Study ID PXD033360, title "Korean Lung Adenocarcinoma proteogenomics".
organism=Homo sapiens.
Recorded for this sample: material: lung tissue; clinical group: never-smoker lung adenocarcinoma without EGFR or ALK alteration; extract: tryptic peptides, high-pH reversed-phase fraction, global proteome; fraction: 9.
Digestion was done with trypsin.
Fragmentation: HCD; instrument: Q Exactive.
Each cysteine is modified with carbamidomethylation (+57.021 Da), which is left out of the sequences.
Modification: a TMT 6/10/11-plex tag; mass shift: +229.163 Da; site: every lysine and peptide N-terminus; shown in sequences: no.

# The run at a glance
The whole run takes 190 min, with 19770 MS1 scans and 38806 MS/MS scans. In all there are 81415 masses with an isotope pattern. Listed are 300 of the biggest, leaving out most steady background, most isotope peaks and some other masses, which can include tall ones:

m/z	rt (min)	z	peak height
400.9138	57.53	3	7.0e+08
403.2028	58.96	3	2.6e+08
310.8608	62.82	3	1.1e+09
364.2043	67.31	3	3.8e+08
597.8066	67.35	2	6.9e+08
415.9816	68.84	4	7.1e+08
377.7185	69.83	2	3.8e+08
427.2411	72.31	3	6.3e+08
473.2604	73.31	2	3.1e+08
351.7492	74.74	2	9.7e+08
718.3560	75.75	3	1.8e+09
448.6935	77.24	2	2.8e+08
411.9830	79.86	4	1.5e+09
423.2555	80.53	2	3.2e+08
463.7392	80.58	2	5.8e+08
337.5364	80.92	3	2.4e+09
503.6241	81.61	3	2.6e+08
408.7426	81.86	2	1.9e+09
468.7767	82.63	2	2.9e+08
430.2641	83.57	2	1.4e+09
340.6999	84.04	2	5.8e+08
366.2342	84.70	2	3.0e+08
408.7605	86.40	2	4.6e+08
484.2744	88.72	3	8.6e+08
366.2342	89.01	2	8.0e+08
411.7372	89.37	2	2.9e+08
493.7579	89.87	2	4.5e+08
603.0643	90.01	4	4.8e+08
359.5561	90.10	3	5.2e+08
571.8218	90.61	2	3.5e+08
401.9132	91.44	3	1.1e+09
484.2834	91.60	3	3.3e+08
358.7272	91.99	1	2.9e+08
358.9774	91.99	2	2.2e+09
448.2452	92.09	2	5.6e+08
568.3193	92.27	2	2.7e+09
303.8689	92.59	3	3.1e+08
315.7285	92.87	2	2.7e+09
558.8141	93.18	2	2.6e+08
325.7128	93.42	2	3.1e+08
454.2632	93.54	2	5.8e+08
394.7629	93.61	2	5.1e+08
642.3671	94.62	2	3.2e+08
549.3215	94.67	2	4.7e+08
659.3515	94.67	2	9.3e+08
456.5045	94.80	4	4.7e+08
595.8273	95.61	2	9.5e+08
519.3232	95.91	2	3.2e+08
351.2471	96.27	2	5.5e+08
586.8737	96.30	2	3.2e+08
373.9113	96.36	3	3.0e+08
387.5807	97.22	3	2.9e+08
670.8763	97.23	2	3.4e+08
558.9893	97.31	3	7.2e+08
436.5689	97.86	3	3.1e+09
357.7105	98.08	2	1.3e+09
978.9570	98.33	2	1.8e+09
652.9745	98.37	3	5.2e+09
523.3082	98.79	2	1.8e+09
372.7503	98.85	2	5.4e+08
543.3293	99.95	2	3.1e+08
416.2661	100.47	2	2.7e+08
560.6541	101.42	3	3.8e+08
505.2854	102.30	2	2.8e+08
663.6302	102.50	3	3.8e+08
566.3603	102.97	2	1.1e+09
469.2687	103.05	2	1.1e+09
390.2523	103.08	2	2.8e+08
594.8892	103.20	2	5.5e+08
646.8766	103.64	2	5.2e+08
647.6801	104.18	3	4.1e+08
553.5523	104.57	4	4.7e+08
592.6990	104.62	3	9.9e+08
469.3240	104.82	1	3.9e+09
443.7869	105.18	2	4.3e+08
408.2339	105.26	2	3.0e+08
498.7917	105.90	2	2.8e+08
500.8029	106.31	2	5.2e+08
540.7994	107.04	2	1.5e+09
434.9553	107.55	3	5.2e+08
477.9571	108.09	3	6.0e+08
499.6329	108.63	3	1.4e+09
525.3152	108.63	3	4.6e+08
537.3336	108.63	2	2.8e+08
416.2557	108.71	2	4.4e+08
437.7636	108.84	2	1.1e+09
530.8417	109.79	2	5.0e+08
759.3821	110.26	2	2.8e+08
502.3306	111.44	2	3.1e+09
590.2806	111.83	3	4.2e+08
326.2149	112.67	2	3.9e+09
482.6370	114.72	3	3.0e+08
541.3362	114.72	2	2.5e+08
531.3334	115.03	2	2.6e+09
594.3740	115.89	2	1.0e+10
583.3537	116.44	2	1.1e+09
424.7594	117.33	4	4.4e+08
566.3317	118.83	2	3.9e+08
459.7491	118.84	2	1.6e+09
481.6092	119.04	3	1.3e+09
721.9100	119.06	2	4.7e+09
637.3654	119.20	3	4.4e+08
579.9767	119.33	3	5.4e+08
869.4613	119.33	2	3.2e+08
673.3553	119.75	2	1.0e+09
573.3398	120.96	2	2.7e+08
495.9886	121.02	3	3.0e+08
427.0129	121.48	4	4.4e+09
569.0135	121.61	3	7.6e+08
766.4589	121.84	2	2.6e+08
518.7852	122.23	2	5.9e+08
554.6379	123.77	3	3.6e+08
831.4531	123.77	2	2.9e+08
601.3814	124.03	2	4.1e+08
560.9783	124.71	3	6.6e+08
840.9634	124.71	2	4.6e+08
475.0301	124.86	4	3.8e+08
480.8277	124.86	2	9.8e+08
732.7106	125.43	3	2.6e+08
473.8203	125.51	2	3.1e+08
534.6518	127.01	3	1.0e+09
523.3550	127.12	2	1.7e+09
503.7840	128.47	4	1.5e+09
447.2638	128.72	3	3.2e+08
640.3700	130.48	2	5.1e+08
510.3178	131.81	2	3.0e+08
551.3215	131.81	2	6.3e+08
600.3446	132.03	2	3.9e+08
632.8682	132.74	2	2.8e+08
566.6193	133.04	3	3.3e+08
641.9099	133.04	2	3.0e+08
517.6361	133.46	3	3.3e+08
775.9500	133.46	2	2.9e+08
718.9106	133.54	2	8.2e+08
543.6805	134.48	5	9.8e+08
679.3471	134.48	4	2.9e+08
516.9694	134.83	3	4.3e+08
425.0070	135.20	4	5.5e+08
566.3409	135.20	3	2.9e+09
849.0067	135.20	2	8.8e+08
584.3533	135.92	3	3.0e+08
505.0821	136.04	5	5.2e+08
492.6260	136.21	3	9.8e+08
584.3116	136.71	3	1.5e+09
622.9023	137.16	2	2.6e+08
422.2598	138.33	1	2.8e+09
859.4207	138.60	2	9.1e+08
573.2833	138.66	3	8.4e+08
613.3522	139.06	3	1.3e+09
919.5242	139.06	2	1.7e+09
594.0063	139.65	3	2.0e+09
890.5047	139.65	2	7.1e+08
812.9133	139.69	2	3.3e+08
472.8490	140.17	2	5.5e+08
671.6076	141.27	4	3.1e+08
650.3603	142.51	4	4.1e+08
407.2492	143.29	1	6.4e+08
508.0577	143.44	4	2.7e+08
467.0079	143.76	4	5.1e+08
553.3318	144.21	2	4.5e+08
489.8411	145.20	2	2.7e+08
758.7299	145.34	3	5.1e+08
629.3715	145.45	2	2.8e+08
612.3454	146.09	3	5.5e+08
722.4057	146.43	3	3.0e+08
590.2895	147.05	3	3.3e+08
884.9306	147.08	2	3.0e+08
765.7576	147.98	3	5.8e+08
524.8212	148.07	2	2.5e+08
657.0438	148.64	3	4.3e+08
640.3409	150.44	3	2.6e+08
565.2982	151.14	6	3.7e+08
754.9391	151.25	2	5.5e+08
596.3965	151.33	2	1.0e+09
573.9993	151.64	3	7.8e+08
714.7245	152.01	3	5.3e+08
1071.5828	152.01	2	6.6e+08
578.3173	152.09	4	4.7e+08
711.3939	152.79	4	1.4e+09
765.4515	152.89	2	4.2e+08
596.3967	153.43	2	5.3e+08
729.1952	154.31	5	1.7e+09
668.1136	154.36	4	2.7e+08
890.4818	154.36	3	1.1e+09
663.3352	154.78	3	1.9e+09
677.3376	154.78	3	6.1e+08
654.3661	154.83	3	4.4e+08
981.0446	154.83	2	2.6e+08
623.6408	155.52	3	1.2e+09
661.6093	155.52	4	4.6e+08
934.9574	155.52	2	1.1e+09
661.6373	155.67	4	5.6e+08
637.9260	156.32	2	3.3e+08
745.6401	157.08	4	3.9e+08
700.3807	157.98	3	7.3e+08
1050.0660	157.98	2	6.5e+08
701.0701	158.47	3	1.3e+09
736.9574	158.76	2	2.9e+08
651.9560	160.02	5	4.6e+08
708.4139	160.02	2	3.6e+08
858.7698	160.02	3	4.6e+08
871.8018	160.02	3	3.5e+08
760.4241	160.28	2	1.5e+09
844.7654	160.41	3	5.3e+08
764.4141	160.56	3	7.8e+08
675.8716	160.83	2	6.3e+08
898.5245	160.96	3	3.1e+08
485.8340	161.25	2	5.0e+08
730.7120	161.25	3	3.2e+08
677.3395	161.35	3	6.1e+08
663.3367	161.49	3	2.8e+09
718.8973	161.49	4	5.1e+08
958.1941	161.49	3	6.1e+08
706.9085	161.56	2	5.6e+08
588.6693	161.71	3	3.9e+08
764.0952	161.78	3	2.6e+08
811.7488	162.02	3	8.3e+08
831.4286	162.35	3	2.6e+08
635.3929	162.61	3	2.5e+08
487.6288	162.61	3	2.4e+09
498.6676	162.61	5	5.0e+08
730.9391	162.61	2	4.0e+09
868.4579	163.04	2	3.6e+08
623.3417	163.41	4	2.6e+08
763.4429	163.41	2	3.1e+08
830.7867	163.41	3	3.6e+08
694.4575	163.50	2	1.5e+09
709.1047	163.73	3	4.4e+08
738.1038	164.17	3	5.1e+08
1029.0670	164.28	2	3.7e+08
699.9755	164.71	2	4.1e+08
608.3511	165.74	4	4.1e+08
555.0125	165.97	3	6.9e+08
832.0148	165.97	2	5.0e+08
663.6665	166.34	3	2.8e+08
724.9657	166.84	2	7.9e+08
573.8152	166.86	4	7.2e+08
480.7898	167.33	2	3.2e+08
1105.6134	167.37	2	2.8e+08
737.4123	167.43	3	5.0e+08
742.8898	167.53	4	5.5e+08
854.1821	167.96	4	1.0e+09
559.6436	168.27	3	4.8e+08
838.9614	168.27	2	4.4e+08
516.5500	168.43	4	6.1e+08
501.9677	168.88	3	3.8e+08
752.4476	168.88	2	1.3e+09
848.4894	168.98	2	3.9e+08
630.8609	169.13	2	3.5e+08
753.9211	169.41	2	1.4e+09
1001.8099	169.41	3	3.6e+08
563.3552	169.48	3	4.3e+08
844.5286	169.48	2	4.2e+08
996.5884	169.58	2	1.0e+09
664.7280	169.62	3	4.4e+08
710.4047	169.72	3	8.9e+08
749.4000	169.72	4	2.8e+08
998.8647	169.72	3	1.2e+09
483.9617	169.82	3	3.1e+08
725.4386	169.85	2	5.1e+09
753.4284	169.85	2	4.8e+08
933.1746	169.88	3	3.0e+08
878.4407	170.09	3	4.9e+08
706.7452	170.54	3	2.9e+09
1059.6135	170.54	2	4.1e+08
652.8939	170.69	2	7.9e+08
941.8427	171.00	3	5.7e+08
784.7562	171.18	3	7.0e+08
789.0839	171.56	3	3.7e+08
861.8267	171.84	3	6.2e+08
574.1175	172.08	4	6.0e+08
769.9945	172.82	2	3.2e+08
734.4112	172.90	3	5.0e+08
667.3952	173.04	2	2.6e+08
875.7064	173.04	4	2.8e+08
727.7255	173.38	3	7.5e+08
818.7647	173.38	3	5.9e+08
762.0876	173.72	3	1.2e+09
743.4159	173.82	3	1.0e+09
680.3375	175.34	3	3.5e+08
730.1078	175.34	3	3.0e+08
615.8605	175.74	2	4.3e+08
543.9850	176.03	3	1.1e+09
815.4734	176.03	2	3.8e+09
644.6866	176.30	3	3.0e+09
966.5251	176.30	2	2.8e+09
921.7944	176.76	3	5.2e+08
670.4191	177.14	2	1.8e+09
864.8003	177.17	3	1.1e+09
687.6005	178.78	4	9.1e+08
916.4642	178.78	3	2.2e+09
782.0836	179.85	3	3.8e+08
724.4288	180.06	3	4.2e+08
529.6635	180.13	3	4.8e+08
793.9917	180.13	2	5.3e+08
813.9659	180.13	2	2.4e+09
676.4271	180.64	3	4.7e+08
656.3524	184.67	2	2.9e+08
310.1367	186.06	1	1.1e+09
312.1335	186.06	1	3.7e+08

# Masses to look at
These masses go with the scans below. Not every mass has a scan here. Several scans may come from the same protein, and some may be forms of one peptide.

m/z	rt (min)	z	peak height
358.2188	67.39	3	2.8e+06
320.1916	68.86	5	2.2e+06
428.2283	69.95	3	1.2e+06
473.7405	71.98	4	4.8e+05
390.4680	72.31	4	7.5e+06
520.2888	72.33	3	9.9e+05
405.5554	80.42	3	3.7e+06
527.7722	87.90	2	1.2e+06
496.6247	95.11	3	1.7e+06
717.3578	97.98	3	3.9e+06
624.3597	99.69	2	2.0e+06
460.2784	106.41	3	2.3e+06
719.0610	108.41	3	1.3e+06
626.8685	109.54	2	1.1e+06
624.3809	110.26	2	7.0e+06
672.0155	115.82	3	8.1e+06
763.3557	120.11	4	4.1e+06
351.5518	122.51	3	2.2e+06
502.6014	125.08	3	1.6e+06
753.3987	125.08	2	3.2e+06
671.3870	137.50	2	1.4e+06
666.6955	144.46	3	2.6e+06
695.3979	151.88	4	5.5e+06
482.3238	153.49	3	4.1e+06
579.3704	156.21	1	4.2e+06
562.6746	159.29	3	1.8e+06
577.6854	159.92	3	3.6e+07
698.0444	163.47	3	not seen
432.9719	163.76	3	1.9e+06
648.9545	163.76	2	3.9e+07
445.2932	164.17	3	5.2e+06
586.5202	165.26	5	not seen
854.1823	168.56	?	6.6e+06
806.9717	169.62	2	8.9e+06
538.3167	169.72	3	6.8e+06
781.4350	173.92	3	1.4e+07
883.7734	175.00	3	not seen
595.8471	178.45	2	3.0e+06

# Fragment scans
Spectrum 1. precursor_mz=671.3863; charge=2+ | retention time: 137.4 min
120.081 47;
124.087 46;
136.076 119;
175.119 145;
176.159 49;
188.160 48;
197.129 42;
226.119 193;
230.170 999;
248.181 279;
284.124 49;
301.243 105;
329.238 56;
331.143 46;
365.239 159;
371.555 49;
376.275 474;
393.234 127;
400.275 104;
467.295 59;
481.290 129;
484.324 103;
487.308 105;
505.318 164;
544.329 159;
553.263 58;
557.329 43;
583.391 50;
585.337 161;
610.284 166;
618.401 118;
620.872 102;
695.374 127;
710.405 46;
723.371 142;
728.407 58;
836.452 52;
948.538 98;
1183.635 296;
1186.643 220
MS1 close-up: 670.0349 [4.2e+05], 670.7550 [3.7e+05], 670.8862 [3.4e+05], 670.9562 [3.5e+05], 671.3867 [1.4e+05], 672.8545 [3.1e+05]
Fragment matches:
y1 +K 376.275
y2 +E 505.318
y3 +L 618.401
y6 +CGI 948.538
b1 +Y 393.234
b2 +C 553.263
b3 +G 610.284
b4 +I 723.371
b5 +L 836.452
y2-H2O 487.308
a1 365.239
a4 695.374
int(CGI) 331.143
immonium Y 136.076
whole tag 230.170
Possible identities:
#1 YCGILEK picked at isotope +1 - 99%

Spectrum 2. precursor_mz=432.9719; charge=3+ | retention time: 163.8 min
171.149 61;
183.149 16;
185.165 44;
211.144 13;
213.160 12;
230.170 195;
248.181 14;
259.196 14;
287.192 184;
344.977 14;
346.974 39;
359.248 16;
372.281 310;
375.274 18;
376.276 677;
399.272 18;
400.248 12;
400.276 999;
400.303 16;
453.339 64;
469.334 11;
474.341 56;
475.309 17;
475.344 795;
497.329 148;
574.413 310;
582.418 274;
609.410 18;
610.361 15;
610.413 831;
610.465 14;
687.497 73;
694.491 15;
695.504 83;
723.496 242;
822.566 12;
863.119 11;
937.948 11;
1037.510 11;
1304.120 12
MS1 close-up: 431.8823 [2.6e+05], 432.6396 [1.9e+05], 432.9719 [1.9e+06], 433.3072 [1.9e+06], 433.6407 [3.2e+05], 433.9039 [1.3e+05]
Fragment matches:
y1 +K 376.276
y2 +V 475.344
y3 +V 574.413
y4 +L 687.497
b1 +G 287.192
b2 +I 400.276
b3 +P 497.329
b4 +L 610.413
b5 +L 723.496
b6 +V 822.566
y1-NH3 359.248
a1 259.196
a2 372.281
a3 469.334
a4 582.418
a5 695.504
int(IP-CO) 183.149
int(LV-CO) 185.165
int(IP) 211.144
int(LV) 213.160
whole tag 230.170
Possible identities:
#1 GIPLLVVK - 99%

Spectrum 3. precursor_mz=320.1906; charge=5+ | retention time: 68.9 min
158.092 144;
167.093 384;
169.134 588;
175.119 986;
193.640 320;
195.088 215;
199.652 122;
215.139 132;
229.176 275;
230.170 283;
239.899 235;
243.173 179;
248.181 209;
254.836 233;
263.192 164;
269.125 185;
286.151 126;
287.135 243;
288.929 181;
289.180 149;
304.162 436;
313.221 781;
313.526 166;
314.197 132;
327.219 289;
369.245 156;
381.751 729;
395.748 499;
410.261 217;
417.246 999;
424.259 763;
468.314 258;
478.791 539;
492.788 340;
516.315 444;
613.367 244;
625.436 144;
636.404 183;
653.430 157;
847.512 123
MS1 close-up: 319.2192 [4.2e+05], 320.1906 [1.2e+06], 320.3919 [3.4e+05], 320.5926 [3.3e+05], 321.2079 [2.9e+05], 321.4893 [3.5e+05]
Fragment matches:
y1 +R 175.119
y2 +E 304.162
y3 +I 417.246
y4 +V 516.315
y5 +P 613.367
b1 2+ +R 193.640
b2 2+ +V 243.173
b4 +PA 653.430
b4 2+ 327.219
b5 2+ +H 395.748
b6 +G 847.512
b6 2+ 424.259
b7 2+ +H 492.788
y1-NH3 158.092
y2-H2O 286.151
y2-NH3 287.135
b2-NH3 468.314
b4-NH3 636.404
a4 625.436
int(HG-CO) 167.093
int(HG) 195.088
whole tag 230.170
Possible identities:
#1 RVPAHGHPVIER - 99%

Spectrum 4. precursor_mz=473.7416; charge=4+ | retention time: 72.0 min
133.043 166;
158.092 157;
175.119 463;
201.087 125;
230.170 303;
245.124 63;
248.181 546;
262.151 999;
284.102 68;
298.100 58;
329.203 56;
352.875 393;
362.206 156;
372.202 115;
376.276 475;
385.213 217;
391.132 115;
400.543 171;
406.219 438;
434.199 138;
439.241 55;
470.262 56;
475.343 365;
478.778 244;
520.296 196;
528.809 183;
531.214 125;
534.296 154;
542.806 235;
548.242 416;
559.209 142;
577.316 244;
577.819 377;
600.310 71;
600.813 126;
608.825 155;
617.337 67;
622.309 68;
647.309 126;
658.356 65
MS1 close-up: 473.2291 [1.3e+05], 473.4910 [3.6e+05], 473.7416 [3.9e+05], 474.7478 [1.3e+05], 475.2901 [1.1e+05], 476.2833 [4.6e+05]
Fragment matches:
y1 +R 175.119
y2 +S 262.151
y4 +GD 434.199
y5 +N 548.242
y6 +V 647.309
b3 2+ +RDR 329.203
b6 2+ +ELG 478.778
b7 2+ +Q 542.806
b7 3+ 362.206
y1-NH3 158.092
y2-NH3 245.124
y5-NH3 531.214
b4-NH3 2+ 385.213
b6-NH3 2+ 470.262
b7-NH3 2+ 534.296
immonium C(cam) 133.043
whole tag 230.170
Possible identities:
#1 RDRELGQCVNGDSR picked at isotope +1 - 99%

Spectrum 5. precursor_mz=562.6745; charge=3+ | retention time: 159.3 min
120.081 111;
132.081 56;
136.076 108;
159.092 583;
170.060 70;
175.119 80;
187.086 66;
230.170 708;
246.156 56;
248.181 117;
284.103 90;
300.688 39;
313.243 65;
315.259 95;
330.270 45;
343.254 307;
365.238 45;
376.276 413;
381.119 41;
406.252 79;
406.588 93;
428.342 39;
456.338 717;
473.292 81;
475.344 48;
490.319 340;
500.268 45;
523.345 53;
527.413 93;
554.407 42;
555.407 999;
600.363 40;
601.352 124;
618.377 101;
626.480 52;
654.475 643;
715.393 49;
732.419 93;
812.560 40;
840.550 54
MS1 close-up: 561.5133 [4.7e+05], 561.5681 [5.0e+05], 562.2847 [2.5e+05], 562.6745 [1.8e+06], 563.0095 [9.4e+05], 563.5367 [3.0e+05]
Fragment matches:
y1 +K 376.276
y2 +N 490.319
y3 +Q 618.377
y4 +N 732.419
b1 +L 343.254
b2 +L 456.338
b3 +V 555.407
b4 +V 654.475
b5 +W 840.550
y2-NH3 473.292
y3-H2O 600.363
y3-NH3 601.352
y4-NH3 715.393
a1 315.259
a2 428.342
a3 527.413
a4 626.480
a5 812.560
immonium W 159.092
whole tag 230.170
Possible identities:
#1 LLVVWNNQNK - 99%

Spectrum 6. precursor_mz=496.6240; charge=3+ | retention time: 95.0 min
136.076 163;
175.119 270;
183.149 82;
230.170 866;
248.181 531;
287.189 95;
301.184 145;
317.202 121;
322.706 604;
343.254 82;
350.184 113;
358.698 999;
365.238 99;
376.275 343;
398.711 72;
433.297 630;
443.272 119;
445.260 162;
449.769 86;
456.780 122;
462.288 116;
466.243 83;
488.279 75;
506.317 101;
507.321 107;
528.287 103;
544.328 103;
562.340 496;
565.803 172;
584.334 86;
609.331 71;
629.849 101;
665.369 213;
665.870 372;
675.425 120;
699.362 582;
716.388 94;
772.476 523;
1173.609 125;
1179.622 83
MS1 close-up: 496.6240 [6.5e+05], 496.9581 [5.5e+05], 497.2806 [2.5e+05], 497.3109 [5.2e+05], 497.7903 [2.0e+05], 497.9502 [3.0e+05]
Fragment matches:
y1 +K 376.275
y2 +G 433.297
y3 +E 562.340
y4 +L 675.425
y5 +P 772.476
b1 +S 317.202
b2 +Q 445.260
b3 2+ +R 301.184
b4 +D 716.388
b4 2+ 358.698
b7 2+ +PLE 528.287
y3-H2O 544.328
b3-NH3 584.334
b4-NH3 699.362
b4-NH3 2+ 350.184
b5-NH3 2+ 398.711
whole tag 230.170
Possible identities:
#1 SQRDPLEGK - 99%

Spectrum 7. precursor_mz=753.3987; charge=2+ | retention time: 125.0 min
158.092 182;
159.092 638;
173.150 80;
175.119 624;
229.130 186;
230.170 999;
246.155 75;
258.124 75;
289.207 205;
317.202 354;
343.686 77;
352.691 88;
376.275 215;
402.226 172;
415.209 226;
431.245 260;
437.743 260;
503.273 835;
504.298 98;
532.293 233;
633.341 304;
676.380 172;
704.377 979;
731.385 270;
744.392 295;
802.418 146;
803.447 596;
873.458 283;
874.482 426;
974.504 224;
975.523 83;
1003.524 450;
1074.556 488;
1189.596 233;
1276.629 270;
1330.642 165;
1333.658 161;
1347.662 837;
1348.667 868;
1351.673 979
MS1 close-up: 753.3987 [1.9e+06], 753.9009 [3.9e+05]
Fragment matches:
y1 +R 175.119
y2 +A 246.155
y4 +AW 503.273
y7 +VAE 802.418
y8 +A 873.458
y9 +T 974.504
y11 +NT 1189.596
b1 +S 317.202
b2 +N 431.245
b3 +T 532.293
b4 +T 633.341
b5 +A 704.377
b6 +V 803.447
b7 +A 874.482
b8 +E 1003.524
b9 +A 1074.556
y1-NH3 158.092
y2-NH3 229.130
y3-NH3 415.209
a1 289.207
a3 504.298
a5 676.380
parent-H2O 2+ 744.392
int(AW) 258.124
immonium W 159.092
whole tag 230.170
Possible identities:
#1 SNTTAVAEAWAR - 99%

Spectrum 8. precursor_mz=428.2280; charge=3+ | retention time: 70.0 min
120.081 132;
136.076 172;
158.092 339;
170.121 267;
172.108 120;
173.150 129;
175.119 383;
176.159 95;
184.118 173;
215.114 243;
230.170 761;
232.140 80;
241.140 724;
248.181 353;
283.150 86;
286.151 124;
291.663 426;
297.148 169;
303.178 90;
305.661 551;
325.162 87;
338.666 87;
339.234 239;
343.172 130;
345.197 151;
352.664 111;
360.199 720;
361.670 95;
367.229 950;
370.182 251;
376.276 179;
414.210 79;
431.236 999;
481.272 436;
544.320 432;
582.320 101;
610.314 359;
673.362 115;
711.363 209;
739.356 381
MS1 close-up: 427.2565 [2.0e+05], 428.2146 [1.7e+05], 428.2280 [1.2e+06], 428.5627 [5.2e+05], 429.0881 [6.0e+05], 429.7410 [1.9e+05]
Fragment matches:
y1 +R 175.119
y2 +G 232.140
y3 +A 303.178
y4 +G 360.199
y5 +A 431.236
y6 +L 544.320
y7 +E 673.362
b1 +H 367.229
b1 2+ 184.118
b2 +N 481.272
b2 2+ 241.140
b3 +E 610.314
b3 2+ 305.661
b4 +E 739.356
b4 2+ 370.182
y1-NH3 158.092
y2-NH3 215.114
y3-NH3 286.151
y4-NH3 343.172
y5-NH3 414.210
b3-NH3 2+ 297.148
b4-NH3 2+ 361.670
a1 339.234
a3 582.320
a4 711.363
whole tag 230.170
Possible identities:
#1 HNEELAGAGR - 99%

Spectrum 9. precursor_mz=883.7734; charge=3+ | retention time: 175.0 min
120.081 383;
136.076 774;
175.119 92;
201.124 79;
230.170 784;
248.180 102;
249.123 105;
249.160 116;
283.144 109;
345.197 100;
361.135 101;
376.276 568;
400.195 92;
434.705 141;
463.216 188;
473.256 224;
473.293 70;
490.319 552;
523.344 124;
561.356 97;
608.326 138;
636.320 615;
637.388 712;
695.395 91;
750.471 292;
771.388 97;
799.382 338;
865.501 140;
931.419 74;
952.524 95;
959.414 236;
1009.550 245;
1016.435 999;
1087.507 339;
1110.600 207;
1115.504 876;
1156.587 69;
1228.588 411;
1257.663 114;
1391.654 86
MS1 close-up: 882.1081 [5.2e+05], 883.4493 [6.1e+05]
Fragment matches:
y1 +K 376.276
y2 +N 490.319
y3 +F 637.388
y4 +I 750.471
y5 +D 865.501
y6 +S 952.524
y7 +G 1009.550
y8 +T 1110.600
y9 +F 1257.663
b1 +D 345.197
b2 +Q 473.256
b3 +Y 636.320
b4 +Y 799.382
b5 +C 959.414
b6 +G 1016.435
b7 +V 1115.504
b8 +L 1228.588
b9 +Y 1391.654
y2-NH3 473.293
a3 608.326
a4 771.388
a5 931.419
a7 1087.507
int(FT) 249.123
int(TGSD) 361.135
int(SDIF) 463.216
immonium F 120.081
immonium Y 136.076
whole tag 230.170
Possible identities:
#1 DQYYCGVLYFTGSDIFNK picked at isotope +1 - 99%

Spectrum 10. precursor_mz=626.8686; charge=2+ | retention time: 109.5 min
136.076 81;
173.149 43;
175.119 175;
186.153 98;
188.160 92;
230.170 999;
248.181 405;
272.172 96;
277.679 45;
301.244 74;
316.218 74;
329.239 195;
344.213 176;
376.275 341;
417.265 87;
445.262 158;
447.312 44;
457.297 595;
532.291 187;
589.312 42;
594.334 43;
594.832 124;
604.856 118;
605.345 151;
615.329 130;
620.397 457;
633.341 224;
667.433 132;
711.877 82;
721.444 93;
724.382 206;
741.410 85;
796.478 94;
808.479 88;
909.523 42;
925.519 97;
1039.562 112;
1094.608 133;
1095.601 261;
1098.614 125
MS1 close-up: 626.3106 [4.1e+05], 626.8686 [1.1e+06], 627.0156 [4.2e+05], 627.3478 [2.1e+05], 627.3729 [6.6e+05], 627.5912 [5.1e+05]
Fragment matches:
y1 +K 376.275
y3 +PF 620.397
y4 +T 721.444
y5 +S 808.479
y6 +T 909.523
b1 +N 344.213
b2 +T 445.262
b3 +S 532.291
b4 +T 633.341
b4-H2O 615.329
a1 316.218
a2 417.265
a4 605.345
whole tag 230.170
Possible identities:
#1 NTSTPFK - 99%

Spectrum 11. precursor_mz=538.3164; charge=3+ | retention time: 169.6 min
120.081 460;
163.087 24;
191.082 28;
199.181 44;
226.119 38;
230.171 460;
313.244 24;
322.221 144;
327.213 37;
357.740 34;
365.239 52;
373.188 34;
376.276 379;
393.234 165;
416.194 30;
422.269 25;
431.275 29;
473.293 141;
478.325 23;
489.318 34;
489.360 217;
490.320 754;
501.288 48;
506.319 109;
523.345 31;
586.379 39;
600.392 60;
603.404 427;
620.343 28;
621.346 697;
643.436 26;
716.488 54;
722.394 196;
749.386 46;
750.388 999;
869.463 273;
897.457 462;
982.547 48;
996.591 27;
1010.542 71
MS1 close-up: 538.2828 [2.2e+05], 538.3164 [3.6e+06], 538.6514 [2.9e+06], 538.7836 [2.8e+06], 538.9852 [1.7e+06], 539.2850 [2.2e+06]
Fragment matches:
y1 +K 376.276
y2 +N 490.320
y3 +L 603.404
y4 +L 716.488
b1 +Y 393.234
b2 +L 506.319
b3 +D 621.346
b4 +E 750.388
b5 +F 897.457
b6 +L 1010.542
y2-NH3 473.293
y3-NH3 586.379
a1 365.239
a2 478.325
a4 722.394
a5 869.463
a6 982.547
immonium F 120.081
whole tag 230.171
Possible identities:
#1 YLDEFLLNK - 99%

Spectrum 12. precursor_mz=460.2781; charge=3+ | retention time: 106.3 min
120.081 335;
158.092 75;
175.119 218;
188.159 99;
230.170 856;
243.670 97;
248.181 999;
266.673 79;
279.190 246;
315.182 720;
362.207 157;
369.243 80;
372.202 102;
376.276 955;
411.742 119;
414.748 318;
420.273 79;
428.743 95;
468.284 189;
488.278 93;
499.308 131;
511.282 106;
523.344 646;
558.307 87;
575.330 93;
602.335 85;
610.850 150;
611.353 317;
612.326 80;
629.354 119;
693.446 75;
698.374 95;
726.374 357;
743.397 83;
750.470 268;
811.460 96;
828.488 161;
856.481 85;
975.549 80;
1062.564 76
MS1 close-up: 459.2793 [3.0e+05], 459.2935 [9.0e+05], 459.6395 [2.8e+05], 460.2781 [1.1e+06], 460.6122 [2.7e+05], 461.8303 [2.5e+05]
Fragment matches:
y1 +K 376.276
y2 +F 523.344
y4 +GL 693.446
y5 +G 750.470
b3 +RQD 629.354
b3 2+ 315.182
b5 +GG 743.397
b5 2+ 372.202
b6 +L 856.481
b6 2+ 428.743
y7-H2O 975.549
y7-H2O 2+ 488.278
b3-H2O 611.353
b3-NH3 612.326
b5-NH3 726.374
a6 828.488
immonium F 120.081
whole tag 230.170
Possible identities:
#1 RQDGGLFK - 99%

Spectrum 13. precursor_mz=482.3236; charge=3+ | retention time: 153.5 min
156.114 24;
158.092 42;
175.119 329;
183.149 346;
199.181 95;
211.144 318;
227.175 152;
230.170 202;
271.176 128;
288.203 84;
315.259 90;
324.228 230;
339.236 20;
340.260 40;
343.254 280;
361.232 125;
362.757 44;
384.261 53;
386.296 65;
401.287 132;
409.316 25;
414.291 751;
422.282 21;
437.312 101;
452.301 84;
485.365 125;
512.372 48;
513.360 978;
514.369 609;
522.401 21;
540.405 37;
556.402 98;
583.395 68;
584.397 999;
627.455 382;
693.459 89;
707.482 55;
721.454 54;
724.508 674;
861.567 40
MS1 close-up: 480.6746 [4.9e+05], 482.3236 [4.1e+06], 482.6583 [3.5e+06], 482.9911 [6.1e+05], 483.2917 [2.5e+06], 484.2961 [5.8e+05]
Fragment matches:
y1 +R 175.119
y2 +L 288.203
y3 +L 401.287
y4 +L 514.369
y5 +L 627.455
y6 +P 724.508
y6 2+ 362.757
y7 +H 861.567
b1 +L 343.254
b2 +A 414.291
b3 +V 513.360
b4 +A 584.397
b5 +H 721.454
b5 2+ 361.232
y1-NH3 158.092
y2-NH3 271.176
y3-NH3 384.261
y6-NH3 707.482
a1 315.259
a2 386.296
a3 485.365
a4 556.402
a5 693.459
int(PL-CO) 183.149
int(LL-CO) 199.181
int(PL) 211.144
int(LL) 227.175
int(PLL) 324.228
int(LLL) 340.260
int(PLLL) 437.312
whole tag 230.170
Possible identities:
#1 LAVAHPLLLLR - 99%

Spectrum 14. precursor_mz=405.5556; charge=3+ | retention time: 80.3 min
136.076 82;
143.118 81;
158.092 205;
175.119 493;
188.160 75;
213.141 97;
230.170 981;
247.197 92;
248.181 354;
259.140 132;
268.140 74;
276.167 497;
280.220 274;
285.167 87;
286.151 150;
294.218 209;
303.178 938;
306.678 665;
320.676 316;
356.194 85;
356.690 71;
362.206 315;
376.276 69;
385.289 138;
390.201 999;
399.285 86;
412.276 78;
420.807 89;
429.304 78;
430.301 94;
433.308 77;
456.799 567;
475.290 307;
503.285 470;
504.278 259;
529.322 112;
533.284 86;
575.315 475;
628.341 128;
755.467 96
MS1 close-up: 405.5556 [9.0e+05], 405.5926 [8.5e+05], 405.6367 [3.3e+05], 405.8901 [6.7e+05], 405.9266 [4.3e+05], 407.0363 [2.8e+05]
Fragment matches:
y1 +R 175.119
y2 +T 276.167
y4 +VE 504.278
y5 +A 575.315
y6 2+ +H 356.690
b1 +C 390.201
b2 +I 503.285
b3 2+ +H 320.676
b4 2+ +A 356.194
y1-NH3 158.092
y2-NH3 259.140
a1 362.206
a2 475.290
whole tag 230.170
Possible identities:
#1 CIHAVETR - 99%

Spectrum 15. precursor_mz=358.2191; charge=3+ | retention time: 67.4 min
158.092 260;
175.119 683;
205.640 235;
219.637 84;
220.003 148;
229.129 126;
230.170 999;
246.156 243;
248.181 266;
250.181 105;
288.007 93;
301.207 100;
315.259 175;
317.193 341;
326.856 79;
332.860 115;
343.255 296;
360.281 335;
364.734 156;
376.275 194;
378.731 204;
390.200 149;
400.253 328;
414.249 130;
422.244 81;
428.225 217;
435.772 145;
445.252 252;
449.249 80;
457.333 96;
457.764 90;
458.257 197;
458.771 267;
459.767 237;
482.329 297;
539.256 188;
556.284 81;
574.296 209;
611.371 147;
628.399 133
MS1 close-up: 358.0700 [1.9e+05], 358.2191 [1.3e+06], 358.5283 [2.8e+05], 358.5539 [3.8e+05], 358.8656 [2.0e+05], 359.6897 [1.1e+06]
Fragment matches:
y1 +R 175.119
y2 +A 246.156
y3 +A 317.193
y4 +Q 445.252
y5 +E 574.296
b1 +L 343.255
b2 2+ +R 250.181
b3 +E 628.399
b4 2+ +Q 378.731
b5 2+ +A 414.249
y1-NH3 158.092
y2-NH3 229.129
y4-NH3 428.225
y5-H2O 556.284
b2-NH3 482.329
b3-NH3 611.371
a1 315.259
whole tag 230.170
Possible identities:
#1 LREQAAR - 99%

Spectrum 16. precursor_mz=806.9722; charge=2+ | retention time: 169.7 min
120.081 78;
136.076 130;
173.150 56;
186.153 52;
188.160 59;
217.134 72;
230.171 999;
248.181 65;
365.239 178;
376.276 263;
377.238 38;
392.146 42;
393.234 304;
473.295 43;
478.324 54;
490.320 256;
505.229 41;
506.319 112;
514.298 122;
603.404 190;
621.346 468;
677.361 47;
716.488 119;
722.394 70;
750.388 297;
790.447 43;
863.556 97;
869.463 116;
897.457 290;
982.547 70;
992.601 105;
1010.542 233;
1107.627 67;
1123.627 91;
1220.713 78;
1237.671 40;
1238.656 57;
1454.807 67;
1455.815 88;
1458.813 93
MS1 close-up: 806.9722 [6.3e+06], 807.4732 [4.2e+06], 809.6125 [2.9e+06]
The same neutral mass as scan 11, at another charge and at about the same time. Shared peaks include that scan's b3, b4, b5, b6, y1, y2, y3 and y4.
Fragment matches:
y1 +K 376.276
y2 +N 490.320
y3 +L 603.404
y4 +L 716.488
y5 +F 863.556
y6 +E 992.601
y7 +D 1107.627
y8 +L 1220.713
b1 +Y 393.234
b2 +L 506.319
b3 +D 621.346
b4 +E 750.388
b5 +F 897.457
b6 +L 1010.542
b7 +L 1123.627
b8 +N 1237.671
y2-NH3 473.295
a1 365.239
a2 478.324
a4 722.394
a5 869.463
a6 982.547
int(DEF) 392.146
int(LDEF) 505.229
immonium F 120.081
immonium Y 136.076
whole tag 230.171
Possible identities:
#1 YLDEFLLNK - 99%

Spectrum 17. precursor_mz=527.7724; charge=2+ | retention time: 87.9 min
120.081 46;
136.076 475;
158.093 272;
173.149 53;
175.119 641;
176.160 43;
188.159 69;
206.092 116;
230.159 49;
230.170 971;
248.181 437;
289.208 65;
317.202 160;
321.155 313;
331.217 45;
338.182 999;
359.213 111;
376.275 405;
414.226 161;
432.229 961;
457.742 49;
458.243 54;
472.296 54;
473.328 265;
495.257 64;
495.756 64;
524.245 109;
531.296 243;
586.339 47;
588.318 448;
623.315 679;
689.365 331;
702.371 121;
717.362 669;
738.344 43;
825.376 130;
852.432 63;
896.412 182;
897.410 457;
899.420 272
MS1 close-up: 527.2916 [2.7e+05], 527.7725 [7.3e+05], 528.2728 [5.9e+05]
Fragment matches:
y1 +R 175.119
y2 +Y 338.182
y4 +GE 524.245
y5 +V 623.315
y6 +D 738.344
b1 +S 317.202
b2 +D 432.229
b3 +V 531.296
b4 +G 588.318
b5 +E 717.362
y1-NH3 158.093
y2-NH3 321.155
a1 289.208
a5 689.365
immonium Y 136.076
whole tag 230.170
Possible identities:
#1 SDVGEYR - 99%

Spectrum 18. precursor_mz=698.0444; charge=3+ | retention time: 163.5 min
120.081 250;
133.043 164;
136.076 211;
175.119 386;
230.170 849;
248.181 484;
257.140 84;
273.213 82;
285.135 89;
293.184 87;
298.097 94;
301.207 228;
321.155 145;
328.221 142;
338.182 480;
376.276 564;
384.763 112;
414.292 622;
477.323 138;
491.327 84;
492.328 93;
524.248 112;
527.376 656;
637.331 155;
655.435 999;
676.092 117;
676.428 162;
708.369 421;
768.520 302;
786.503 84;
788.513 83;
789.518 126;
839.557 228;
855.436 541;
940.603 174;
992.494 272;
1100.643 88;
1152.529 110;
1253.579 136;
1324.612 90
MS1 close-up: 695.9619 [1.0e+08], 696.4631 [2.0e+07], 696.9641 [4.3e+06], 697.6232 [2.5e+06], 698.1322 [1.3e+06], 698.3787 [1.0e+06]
Fragment matches:
y1 +R 175.119
y2 +Y 338.182
y4 +GE 524.248
y5 +L 637.331
y6 +A 708.369
y7 +F 855.436
y8 +H 992.494
y9 +C 1152.529
y10 +T 1253.579
y11 +A 1324.612
b1 +A 301.207
b2 +L 414.292
b3 +I 527.376
b4 +Q 655.435
b5 +L 768.520
b6 +A 839.557
b7 +T 940.603
b8 +C 1100.643
y2-NH3 321.155
a1 273.213
int(HF-CO) 257.140
int(HF) 285.135
int(CH) 298.097
immonium F 120.081
immonium C(cam) 133.043
immonium Y 136.076
whole tag 230.170
Possible identities:
#1 ALIQLATCHFALGEYR - 99%

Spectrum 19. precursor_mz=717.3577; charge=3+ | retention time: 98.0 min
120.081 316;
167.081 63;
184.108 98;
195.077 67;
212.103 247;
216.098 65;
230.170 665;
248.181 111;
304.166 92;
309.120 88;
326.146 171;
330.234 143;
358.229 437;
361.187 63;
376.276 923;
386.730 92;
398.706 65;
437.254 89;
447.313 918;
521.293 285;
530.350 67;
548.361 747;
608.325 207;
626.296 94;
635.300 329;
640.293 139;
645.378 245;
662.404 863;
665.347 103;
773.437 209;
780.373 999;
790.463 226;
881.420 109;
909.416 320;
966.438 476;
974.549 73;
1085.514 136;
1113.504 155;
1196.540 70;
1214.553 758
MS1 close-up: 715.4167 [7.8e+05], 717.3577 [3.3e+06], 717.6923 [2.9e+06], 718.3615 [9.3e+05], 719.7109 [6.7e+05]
Fragment matches: no assignments
Possible identities: unidentified

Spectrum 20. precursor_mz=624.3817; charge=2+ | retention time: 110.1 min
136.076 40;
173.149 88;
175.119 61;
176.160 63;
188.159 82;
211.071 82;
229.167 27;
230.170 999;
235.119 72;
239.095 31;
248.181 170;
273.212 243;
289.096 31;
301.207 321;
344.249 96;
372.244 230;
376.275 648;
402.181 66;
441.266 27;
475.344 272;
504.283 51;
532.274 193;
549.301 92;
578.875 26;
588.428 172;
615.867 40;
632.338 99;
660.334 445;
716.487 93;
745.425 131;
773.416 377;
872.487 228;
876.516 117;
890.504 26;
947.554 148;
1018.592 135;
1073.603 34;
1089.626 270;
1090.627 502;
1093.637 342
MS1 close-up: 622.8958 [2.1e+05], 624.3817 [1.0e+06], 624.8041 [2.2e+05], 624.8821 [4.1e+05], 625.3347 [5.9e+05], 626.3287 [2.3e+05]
Fragment matches:
y1 +K 376.275
y2 +V 475.344
y3 +L 588.428
y4 +Q 716.487
y5 +C 876.516
y6 +A 947.554
b1 +A 301.207
b2 +A 372.244
b3 +C 532.274
b4 +Q 660.334
b5 +L 773.416
b6 +V 872.487
a1 273.212
a2 344.249
a3 504.283
a4 632.338
a5 745.425
parent-NH3 2+ 615.867
int(CQ) 289.096
int(CQL) 402.181
whole tag 230.170
Possible identities:
#1 AACQLVK - 99%

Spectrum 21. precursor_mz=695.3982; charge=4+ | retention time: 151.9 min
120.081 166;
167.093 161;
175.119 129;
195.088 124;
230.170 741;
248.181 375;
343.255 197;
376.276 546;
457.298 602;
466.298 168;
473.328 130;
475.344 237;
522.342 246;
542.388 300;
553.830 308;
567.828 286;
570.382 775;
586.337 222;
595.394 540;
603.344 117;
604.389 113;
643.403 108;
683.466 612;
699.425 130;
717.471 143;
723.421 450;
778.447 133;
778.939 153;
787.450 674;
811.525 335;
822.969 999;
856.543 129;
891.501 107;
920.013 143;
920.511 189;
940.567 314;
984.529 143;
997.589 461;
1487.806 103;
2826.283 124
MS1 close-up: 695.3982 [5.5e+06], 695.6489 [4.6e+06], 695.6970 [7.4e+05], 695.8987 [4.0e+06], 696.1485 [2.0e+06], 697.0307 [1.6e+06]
Fragment matches:
y1 +K 376.276
y2 +V 475.344
y3 +E 604.389
y4 +L 717.471
y7 2+ +AVR 522.342
y9 2+ +LE 643.403
y10 2+ +C 723.421
y11 2+ +Q 787.450
y12 2+ +A 822.969
y13 2+ +H 891.501
y14 2+ +G 920.013
y15 2+ +E 984.529
b1 +L 343.255
b2 +N 457.298
b3 +I 570.382
b4 +L 683.466
b5 +Q 811.525
b6 +E 940.567
b7 +G 997.589
b8 2+ +H 567.828
b9 2+ +A 603.344
y5-NH3 856.543
y11-H2O 2+ 778.447
y11-NH3 2+ 778.939
a3 542.388
int(GH-CO) 167.093
int(GH) 195.088
whole tag 230.170
y14 2+ isotope 920.511
Possible identities:
#1 LNILQEGHAQCLEAVRLEVK - 99%

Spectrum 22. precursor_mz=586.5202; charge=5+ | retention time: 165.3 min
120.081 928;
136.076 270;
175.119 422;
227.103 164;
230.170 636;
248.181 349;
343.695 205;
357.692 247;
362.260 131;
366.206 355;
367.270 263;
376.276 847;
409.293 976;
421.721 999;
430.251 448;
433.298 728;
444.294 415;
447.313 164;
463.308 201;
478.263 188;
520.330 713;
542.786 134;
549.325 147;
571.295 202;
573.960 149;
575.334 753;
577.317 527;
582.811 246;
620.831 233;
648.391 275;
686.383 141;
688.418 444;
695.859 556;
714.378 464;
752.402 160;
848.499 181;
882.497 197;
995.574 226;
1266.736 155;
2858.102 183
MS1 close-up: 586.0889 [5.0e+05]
Fragment matches:
y1 +R 175.119
y4 +GVL 444.294
y5 +M 575.334
y6 +L 688.418
y8 +GH 882.497
y9 +L 995.574
y12 +GLT 1266.736
b2 +AE 430.251
b3 +F 577.317
b4 +H 714.378
b4 2+ 357.692
b5 2+ +Q 421.721
b6 2+ +I 478.263
b7 2+ +E 542.786
b8 2+ +G 571.295
b9 2+ +V 620.831
b14 3+ 573.960
a3 549.325
a4 686.383
immonium F 120.081
whole tag 230.170
Possible identities:
#1 AEFHQIEGVVADHGLTLGHLMGVLR - 99%

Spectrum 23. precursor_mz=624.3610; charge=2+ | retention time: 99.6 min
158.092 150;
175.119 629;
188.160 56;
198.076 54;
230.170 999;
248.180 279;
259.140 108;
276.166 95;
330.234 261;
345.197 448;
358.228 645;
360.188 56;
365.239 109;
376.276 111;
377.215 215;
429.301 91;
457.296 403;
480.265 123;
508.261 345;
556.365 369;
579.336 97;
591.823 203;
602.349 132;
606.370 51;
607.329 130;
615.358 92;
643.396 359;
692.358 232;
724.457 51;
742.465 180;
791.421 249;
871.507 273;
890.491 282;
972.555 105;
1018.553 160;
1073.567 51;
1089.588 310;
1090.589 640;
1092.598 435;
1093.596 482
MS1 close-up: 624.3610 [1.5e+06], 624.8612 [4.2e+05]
Fragment matches:
y1 +R 175.119
y2 +T 276.166
y3 +T 377.215
y6 +SVE 692.358
y7 +V 791.421
y8 +V 890.491
b1 +Q 358.228
b2 +V 457.296
b3 +V 556.365
b4 +S 643.396
b5 +V 742.465
b6 +E 871.507
b7 +T 972.555
y1-NH3 158.092
y2-NH3 259.140
y3-NH3 360.188
b5-H2O 724.457
a1 330.234
a2 429.301
parent-H2O 2+ 615.358
whole tag 230.170
Possible identities:
#1 QVVSVETTR - 99%

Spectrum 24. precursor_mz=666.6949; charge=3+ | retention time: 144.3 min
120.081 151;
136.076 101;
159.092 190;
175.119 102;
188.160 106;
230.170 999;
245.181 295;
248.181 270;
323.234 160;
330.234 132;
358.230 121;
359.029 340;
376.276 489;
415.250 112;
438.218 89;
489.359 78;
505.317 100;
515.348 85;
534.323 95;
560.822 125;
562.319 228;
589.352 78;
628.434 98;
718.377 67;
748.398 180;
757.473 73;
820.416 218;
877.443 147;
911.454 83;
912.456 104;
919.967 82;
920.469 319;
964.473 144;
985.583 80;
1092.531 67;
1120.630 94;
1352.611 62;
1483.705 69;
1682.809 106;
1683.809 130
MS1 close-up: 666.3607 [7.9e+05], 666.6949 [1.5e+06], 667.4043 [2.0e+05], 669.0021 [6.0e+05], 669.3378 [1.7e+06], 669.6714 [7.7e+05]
Fragment matches:
y1 +K 376.276
y3 2+ +LR 323.234
y7 1120.630
y7 2+ 560.822
y9 2+ +WE 718.377
b1 +Q 358.230
b2 +G 415.250
b3 +F 562.319
b4 +W 748.398
b5 +E 877.443
b6 +S 964.473
b7 +Q 1092.531
b9 +ME 1352.611
y2-NH3 515.348
y3-NH3 628.434
y4-NH3 757.473
a1 330.234
a3 534.323
immonium F 120.081
immonium W 159.092
whole tag 230.170
Possible identities:
#1 QGFWESQMELRK picked at isotope +1 - 99%

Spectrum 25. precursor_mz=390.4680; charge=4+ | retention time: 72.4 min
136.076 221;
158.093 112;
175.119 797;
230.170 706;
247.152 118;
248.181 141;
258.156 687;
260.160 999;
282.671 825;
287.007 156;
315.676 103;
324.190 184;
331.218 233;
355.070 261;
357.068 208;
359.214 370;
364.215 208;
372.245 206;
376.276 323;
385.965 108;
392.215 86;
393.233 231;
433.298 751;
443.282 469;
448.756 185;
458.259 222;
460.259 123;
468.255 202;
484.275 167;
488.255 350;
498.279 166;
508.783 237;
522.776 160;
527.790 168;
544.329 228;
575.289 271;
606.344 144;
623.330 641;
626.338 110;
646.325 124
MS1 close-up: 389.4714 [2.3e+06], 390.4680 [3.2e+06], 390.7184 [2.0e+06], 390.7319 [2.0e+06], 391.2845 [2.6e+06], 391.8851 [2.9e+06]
Fragment matches:
y1 +R 175.119
y2 +R 331.218
y4 2+ +PS 258.156
b1 +E 359.214
b2 +E 488.255
b3 +S 575.289
b4 +A 646.325
b6 2+ +LR 458.259
b7 2+ +E 522.776
y1-NH3 158.093
y4-NH3 498.279
y5-H2O 626.338
y6-NH3 2+ 392.215
y7-NH3 2+ 448.756
y8-NH3 2+ 484.275
y9-NH3 2+ 527.790
a2 460.259
parent-H2O 4+ 385.965
whole tag 230.170
Possible identities:
#1 EESALREPSRR - 99%

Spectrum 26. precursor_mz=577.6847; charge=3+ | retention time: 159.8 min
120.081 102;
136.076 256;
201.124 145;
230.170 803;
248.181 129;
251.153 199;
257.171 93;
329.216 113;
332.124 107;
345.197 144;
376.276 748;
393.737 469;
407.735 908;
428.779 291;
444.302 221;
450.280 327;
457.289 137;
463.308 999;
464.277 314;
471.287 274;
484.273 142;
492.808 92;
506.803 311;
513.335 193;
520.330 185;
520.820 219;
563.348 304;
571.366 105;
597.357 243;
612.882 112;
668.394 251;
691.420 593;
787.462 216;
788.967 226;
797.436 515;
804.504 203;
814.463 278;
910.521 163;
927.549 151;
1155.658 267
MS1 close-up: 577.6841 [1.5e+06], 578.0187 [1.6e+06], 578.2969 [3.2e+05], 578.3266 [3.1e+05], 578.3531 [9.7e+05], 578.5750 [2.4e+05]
Fragment matches:
y1 +K 376.276
y2 +S 463.308
y4 +DL 691.420
y5 +L 804.504
b1 +D 345.197
b2 2+ +R 251.153
b5 +LAE 814.463
b5 2+ 407.735
b6 +L 927.549
b6 2+ 464.277
b7 2+ +L 520.820
b8 +D 1155.658
b2-NH3 484.273
b3-NH3 597.357
b4-NH3 668.394
b5-NH3 797.436
b6-NH3 910.521
int(LS) 201.124
whole tag 230.170
Possible identities:
#1 DRLAELLDLSK - 99%

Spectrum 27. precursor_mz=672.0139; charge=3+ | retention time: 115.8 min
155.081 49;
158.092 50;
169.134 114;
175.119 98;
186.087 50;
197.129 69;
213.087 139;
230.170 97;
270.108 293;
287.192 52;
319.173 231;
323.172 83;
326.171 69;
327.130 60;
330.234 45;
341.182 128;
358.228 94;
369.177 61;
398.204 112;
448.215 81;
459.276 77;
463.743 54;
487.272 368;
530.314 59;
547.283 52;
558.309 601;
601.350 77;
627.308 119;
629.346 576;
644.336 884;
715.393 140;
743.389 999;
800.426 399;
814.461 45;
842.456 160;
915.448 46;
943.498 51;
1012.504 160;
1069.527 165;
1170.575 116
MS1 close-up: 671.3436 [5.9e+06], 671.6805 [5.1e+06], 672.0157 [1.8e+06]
Fragment matches: no assignments
Possible identities: unknown
Seems to contain ions of: GAEAANVTGPDGVPVEGSR, 3+, precursor 671.35. Ions: y1 175.119, y3 319.173, b2 358.228, y4 448.215, b3 487.272, y5 547.283, b4 558.309, b5 629.346, y6 644.336, b6 743.389, y8 800.426, b7 842.456, y9 915.448, b8 943.498, y10 1012.504, y11 1069.527, y12 1170.575

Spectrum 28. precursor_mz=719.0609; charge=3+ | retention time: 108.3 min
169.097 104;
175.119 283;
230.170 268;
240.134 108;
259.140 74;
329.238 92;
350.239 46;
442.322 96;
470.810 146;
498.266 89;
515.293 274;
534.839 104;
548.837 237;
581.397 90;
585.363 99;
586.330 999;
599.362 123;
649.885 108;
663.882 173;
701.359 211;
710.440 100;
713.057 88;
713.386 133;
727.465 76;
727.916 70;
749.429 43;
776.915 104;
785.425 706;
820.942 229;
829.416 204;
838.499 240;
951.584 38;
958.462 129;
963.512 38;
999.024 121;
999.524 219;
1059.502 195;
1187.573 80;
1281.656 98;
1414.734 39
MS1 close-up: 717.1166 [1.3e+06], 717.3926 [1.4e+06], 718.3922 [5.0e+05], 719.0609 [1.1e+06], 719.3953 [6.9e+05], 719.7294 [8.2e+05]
Fragment matches:
y1 +R 175.119
y5 515.293
y6 +A 586.330
y7 +D 701.359
y8 +Q 829.416
y9 +E 958.462
y10 +T 1059.502
y11 +Q 1187.573
b1 +V 329.238
b2 +L 442.322
b4 +RE 727.465
b7 2+ +QLQ 548.837
b8 2+ +T 599.362
b9 2+ +E 663.882
b10 2+ +Q 727.916
b11 2+ +D 785.425
b12 2+ +A 820.942
y2-NH3 259.140
y5-NH3 498.266
b3-NH3 581.397
b4-NH3 710.440
b5-NH3 838.499
b6-NH3 951.584
b11-NH3 2+ 776.915
parent-H2O 3+ 713.057
parent-NH3 3+ 713.386
int(AP) 169.097
int(APA) 240.134
whole tag 230.170
Possible identities:
#1 VLREQLQTEQDAPAATR - 99%

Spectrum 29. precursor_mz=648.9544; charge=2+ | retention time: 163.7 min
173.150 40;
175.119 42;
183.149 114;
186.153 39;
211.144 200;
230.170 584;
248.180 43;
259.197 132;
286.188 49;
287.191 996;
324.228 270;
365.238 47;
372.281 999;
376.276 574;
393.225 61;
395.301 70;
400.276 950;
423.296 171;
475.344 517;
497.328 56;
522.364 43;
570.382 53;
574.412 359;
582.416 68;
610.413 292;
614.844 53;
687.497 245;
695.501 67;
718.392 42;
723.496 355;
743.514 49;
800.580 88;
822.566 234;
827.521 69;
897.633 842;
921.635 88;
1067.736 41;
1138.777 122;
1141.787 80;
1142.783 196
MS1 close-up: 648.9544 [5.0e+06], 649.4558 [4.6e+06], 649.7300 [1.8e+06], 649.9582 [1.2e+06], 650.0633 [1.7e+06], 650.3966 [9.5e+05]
Same neutral mass as scan 2, at another charge and at about the same time. The peaks in common include scan 2's b3, b4, b5, b6, y1, y2, y3 and y4.
Fragment matches:
y1 +K 376.276
y2 +V 475.344
y3 +V 574.412
y4 +L 687.497
y5 +L 800.580
y6 +P 897.633
b1 +G 287.191
b2 +I 400.276
b3 +P 497.328
b4 +L 610.413
b5 +L 723.496
b6 +V 822.566
b7 +V 921.635
a1 259.197
a2 372.281
a4 582.416
a5 695.501
int(IP-CO) 183.149
int(IP) 211.144
int(IPL) 324.228
int(PLLV) 423.296
int(PLLVV) 522.364
whole tag 230.170
Possible identities:
#1 GIPLLVVK - 99%

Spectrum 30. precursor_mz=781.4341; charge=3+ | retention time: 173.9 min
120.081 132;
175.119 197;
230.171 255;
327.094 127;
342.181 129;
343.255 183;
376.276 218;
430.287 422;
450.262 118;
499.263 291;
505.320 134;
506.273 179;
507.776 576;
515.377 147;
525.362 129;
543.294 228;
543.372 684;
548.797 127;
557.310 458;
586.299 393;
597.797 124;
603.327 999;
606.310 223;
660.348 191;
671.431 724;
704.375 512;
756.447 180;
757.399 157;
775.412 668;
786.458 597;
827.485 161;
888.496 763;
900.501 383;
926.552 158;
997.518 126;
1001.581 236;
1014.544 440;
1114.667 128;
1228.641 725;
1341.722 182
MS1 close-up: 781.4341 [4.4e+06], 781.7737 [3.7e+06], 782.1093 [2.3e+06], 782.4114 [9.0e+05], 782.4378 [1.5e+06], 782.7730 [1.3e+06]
Fragment matches:
y1 +R 175.119
y4 +PFS 506.273
y5 +P 603.327
y6 +T 704.375
y7 +A 775.412
y8 +L 888.496
y9 +I 1001.581
y10 +L 1114.667
b1 +L 343.255
b2 +S 430.287
b3 +I 543.372
b4 +Q 671.431
b5 +D 786.458
b6 +N 900.501
b7 +N 1014.544
b9 +VD 1228.641
b10 +L 1341.722
y5-NH3 586.299
y7-H2O 757.399
b3-H2O 525.362
b7-NH3 997.518
a3 515.377
int(PPF) 342.181
immonium F 120.081
whole tag 230.171
Possible identities:
#1 LSIQDNNVDLILATPPFSR - 99%

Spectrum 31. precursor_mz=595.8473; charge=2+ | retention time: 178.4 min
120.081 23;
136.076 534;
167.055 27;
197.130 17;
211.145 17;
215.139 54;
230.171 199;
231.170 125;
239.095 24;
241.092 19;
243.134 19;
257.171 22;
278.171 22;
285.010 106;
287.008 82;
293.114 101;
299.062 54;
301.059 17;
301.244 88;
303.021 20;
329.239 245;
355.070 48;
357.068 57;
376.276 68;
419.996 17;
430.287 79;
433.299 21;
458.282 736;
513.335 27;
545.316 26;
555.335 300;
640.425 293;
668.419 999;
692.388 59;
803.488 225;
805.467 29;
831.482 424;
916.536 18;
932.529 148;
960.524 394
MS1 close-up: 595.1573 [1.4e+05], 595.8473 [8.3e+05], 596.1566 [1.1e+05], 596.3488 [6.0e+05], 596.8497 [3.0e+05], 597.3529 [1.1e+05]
Fragment matches:
y2 +LV 231.170
b1 +V 329.239
b2 +E 458.282
b3 +P 555.335
b4 +L 668.419
b5 +Y 831.482
b6 +E 960.524
a1 301.244
a2 430.287
a4 640.425
a5 803.488
a6 932.529
int(PL) 211.145
int(EL-CO) 215.139
int(EL) 243.134
int(YE) 293.114
immonium Y 136.076
whole tag 230.171
Possible identities:
#1 VEPLYELV - 99%

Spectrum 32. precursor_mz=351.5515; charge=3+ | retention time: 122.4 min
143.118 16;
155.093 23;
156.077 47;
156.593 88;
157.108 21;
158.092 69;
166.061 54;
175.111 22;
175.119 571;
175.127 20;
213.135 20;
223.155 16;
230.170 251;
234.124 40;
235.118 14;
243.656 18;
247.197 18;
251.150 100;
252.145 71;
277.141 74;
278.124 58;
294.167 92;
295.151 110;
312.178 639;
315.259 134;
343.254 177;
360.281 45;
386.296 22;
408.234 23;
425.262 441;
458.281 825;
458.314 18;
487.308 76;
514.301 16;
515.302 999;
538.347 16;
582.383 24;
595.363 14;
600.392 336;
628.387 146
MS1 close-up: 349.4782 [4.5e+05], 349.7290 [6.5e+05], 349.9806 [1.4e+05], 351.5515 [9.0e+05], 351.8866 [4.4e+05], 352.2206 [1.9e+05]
Fragment matches:
y1 +R 175.119
y2 +H 312.178
y2 2+ 156.593
y3 +I 425.262
y3 2+ 213.135
y4 +L 538.347
y5 +G 595.363
b1 +L 343.254
b2 +D 458.281
b3 +G 515.302
b4 +L 628.387
y1-H2O 157.108
y1-NH3 158.092
y2-H2O 294.167
y2-NH3 295.151
y3-NH3 408.234
a1 315.259
a3 487.308
a4 600.392
int(IH-CO) 223.155
int(IH) 251.150
whole tag 230.170
Possible identities:
#1 LDGLIHR - 99%

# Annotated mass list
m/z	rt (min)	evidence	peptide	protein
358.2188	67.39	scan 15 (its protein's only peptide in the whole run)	LREQAAR	TRIM56 (rests on one peptide)
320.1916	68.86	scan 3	RVPAHGHPVIER	UTP3
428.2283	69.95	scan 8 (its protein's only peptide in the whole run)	HNEELAGAGR	DDRGK1 (rests on one peptide)
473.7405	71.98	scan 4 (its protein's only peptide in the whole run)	RDRELGQCVNGDSR picked at isotope +1	PLEKHA7 (rests on one peptide)
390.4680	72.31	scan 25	EESALREPSRR	MYO9B
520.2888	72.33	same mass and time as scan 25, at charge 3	EESALREPSRR	MYO9B
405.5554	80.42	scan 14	CIHAVETR	ARHGAP26
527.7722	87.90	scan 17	SDVGEYR	HLA-DRB3 (or a close relative)
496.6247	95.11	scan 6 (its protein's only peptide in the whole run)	SQRDPLEGK	PLEKHA7 (rests on one peptide)
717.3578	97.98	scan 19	unknown	-
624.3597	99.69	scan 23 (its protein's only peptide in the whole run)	QVVSVETTR	EML1 (rests on one peptide)
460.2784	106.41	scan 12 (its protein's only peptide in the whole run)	RQDGGLFK	TCF7L2 (rests on one peptide)
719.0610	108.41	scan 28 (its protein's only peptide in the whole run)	VLREQLQTEQDAPAATR	RNF170 (rests on one peptide)
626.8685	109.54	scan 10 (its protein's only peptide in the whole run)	NTSTPFK	C1orf43 (rests on one peptide)
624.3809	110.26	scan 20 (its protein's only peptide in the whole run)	AACQLVK	WDR37 (rests on one peptide)
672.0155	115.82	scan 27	unknown	-
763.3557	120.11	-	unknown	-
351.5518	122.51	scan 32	LDGLIHR	INTS1
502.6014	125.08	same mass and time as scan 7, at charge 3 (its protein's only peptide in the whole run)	SNTTAVAEAWAR	TUBA1C (rests on one peptide)
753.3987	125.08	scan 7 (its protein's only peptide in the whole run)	SNTTAVAEAWAR	TUBA1C (rests on one peptide)
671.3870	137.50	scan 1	YCGILEK picked at isotope +1	ARHGAP26
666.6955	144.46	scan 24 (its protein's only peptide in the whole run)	QGFWESQMELRK picked at isotope +1	TBXAS1 (rests on one peptide)
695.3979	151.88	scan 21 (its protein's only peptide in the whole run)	LNILQEGHAQCLEAVRLEVK	ANKRD54 (rests on one peptide)
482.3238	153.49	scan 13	LAVAHPLLLLR	INTS1
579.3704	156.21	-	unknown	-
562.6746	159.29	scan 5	LLVVWNNQNK	EXT2
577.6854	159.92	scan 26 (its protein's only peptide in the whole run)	DRLAELLDLSK	STX11 (rests on one peptide)
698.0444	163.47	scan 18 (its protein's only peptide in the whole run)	ALIQLATCHFALGEYR	INTS10 (rests on one peptide)
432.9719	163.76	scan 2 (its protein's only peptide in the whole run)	GIPLLVVK	ERAP2 (rests on one peptide)
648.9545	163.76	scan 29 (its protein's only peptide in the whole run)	GIPLLVVK	ERAP2 (rests on one peptide)
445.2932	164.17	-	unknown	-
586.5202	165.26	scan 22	AEFHQIEGVVADHGLTLGHLMGVLR	FARSA
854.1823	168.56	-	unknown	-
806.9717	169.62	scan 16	YLDEFLLNK	MYO9B
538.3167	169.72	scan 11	YLDEFLLNK	MYO9B
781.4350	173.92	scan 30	LSIQDNNVDLILATPPFSR	ARID1B (or a close relative)
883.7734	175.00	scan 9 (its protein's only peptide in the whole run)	DQYYCGVLYFTGSDIFNK picked at isotope +1	POLB (rests on one peptide)
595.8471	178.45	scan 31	VEPLYELV	C8B

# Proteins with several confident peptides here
- Scans 1 and 14: 2 peptides of Rho GTPase-activating protein 26 (ARHGAP26, Q9UNA1). These scans cover residues 141-147 and 396-403 of its 814 residues.
- Scans 4 and 6: 2 peptides of Pleckstrin homology domain-containing family A member 7 (PLEKHA7, Q6IQ23). These scans cover residues 347-355 and 965-978 of its 1121 residues.
- Scans 11, 16 and 25: 2 peptides of Unconventional myosin-IXb (MYO9B, Q13459). These scans cover residues 1171-1181 and 1513-1521 of its 2157 residues.
- Scans 13 and 32: 2 peptides of Integrator complex subunit 1 (INTS1, Q8N201). These scans cover residues 1835-1841 and 1869-1879 of its 2190 residues.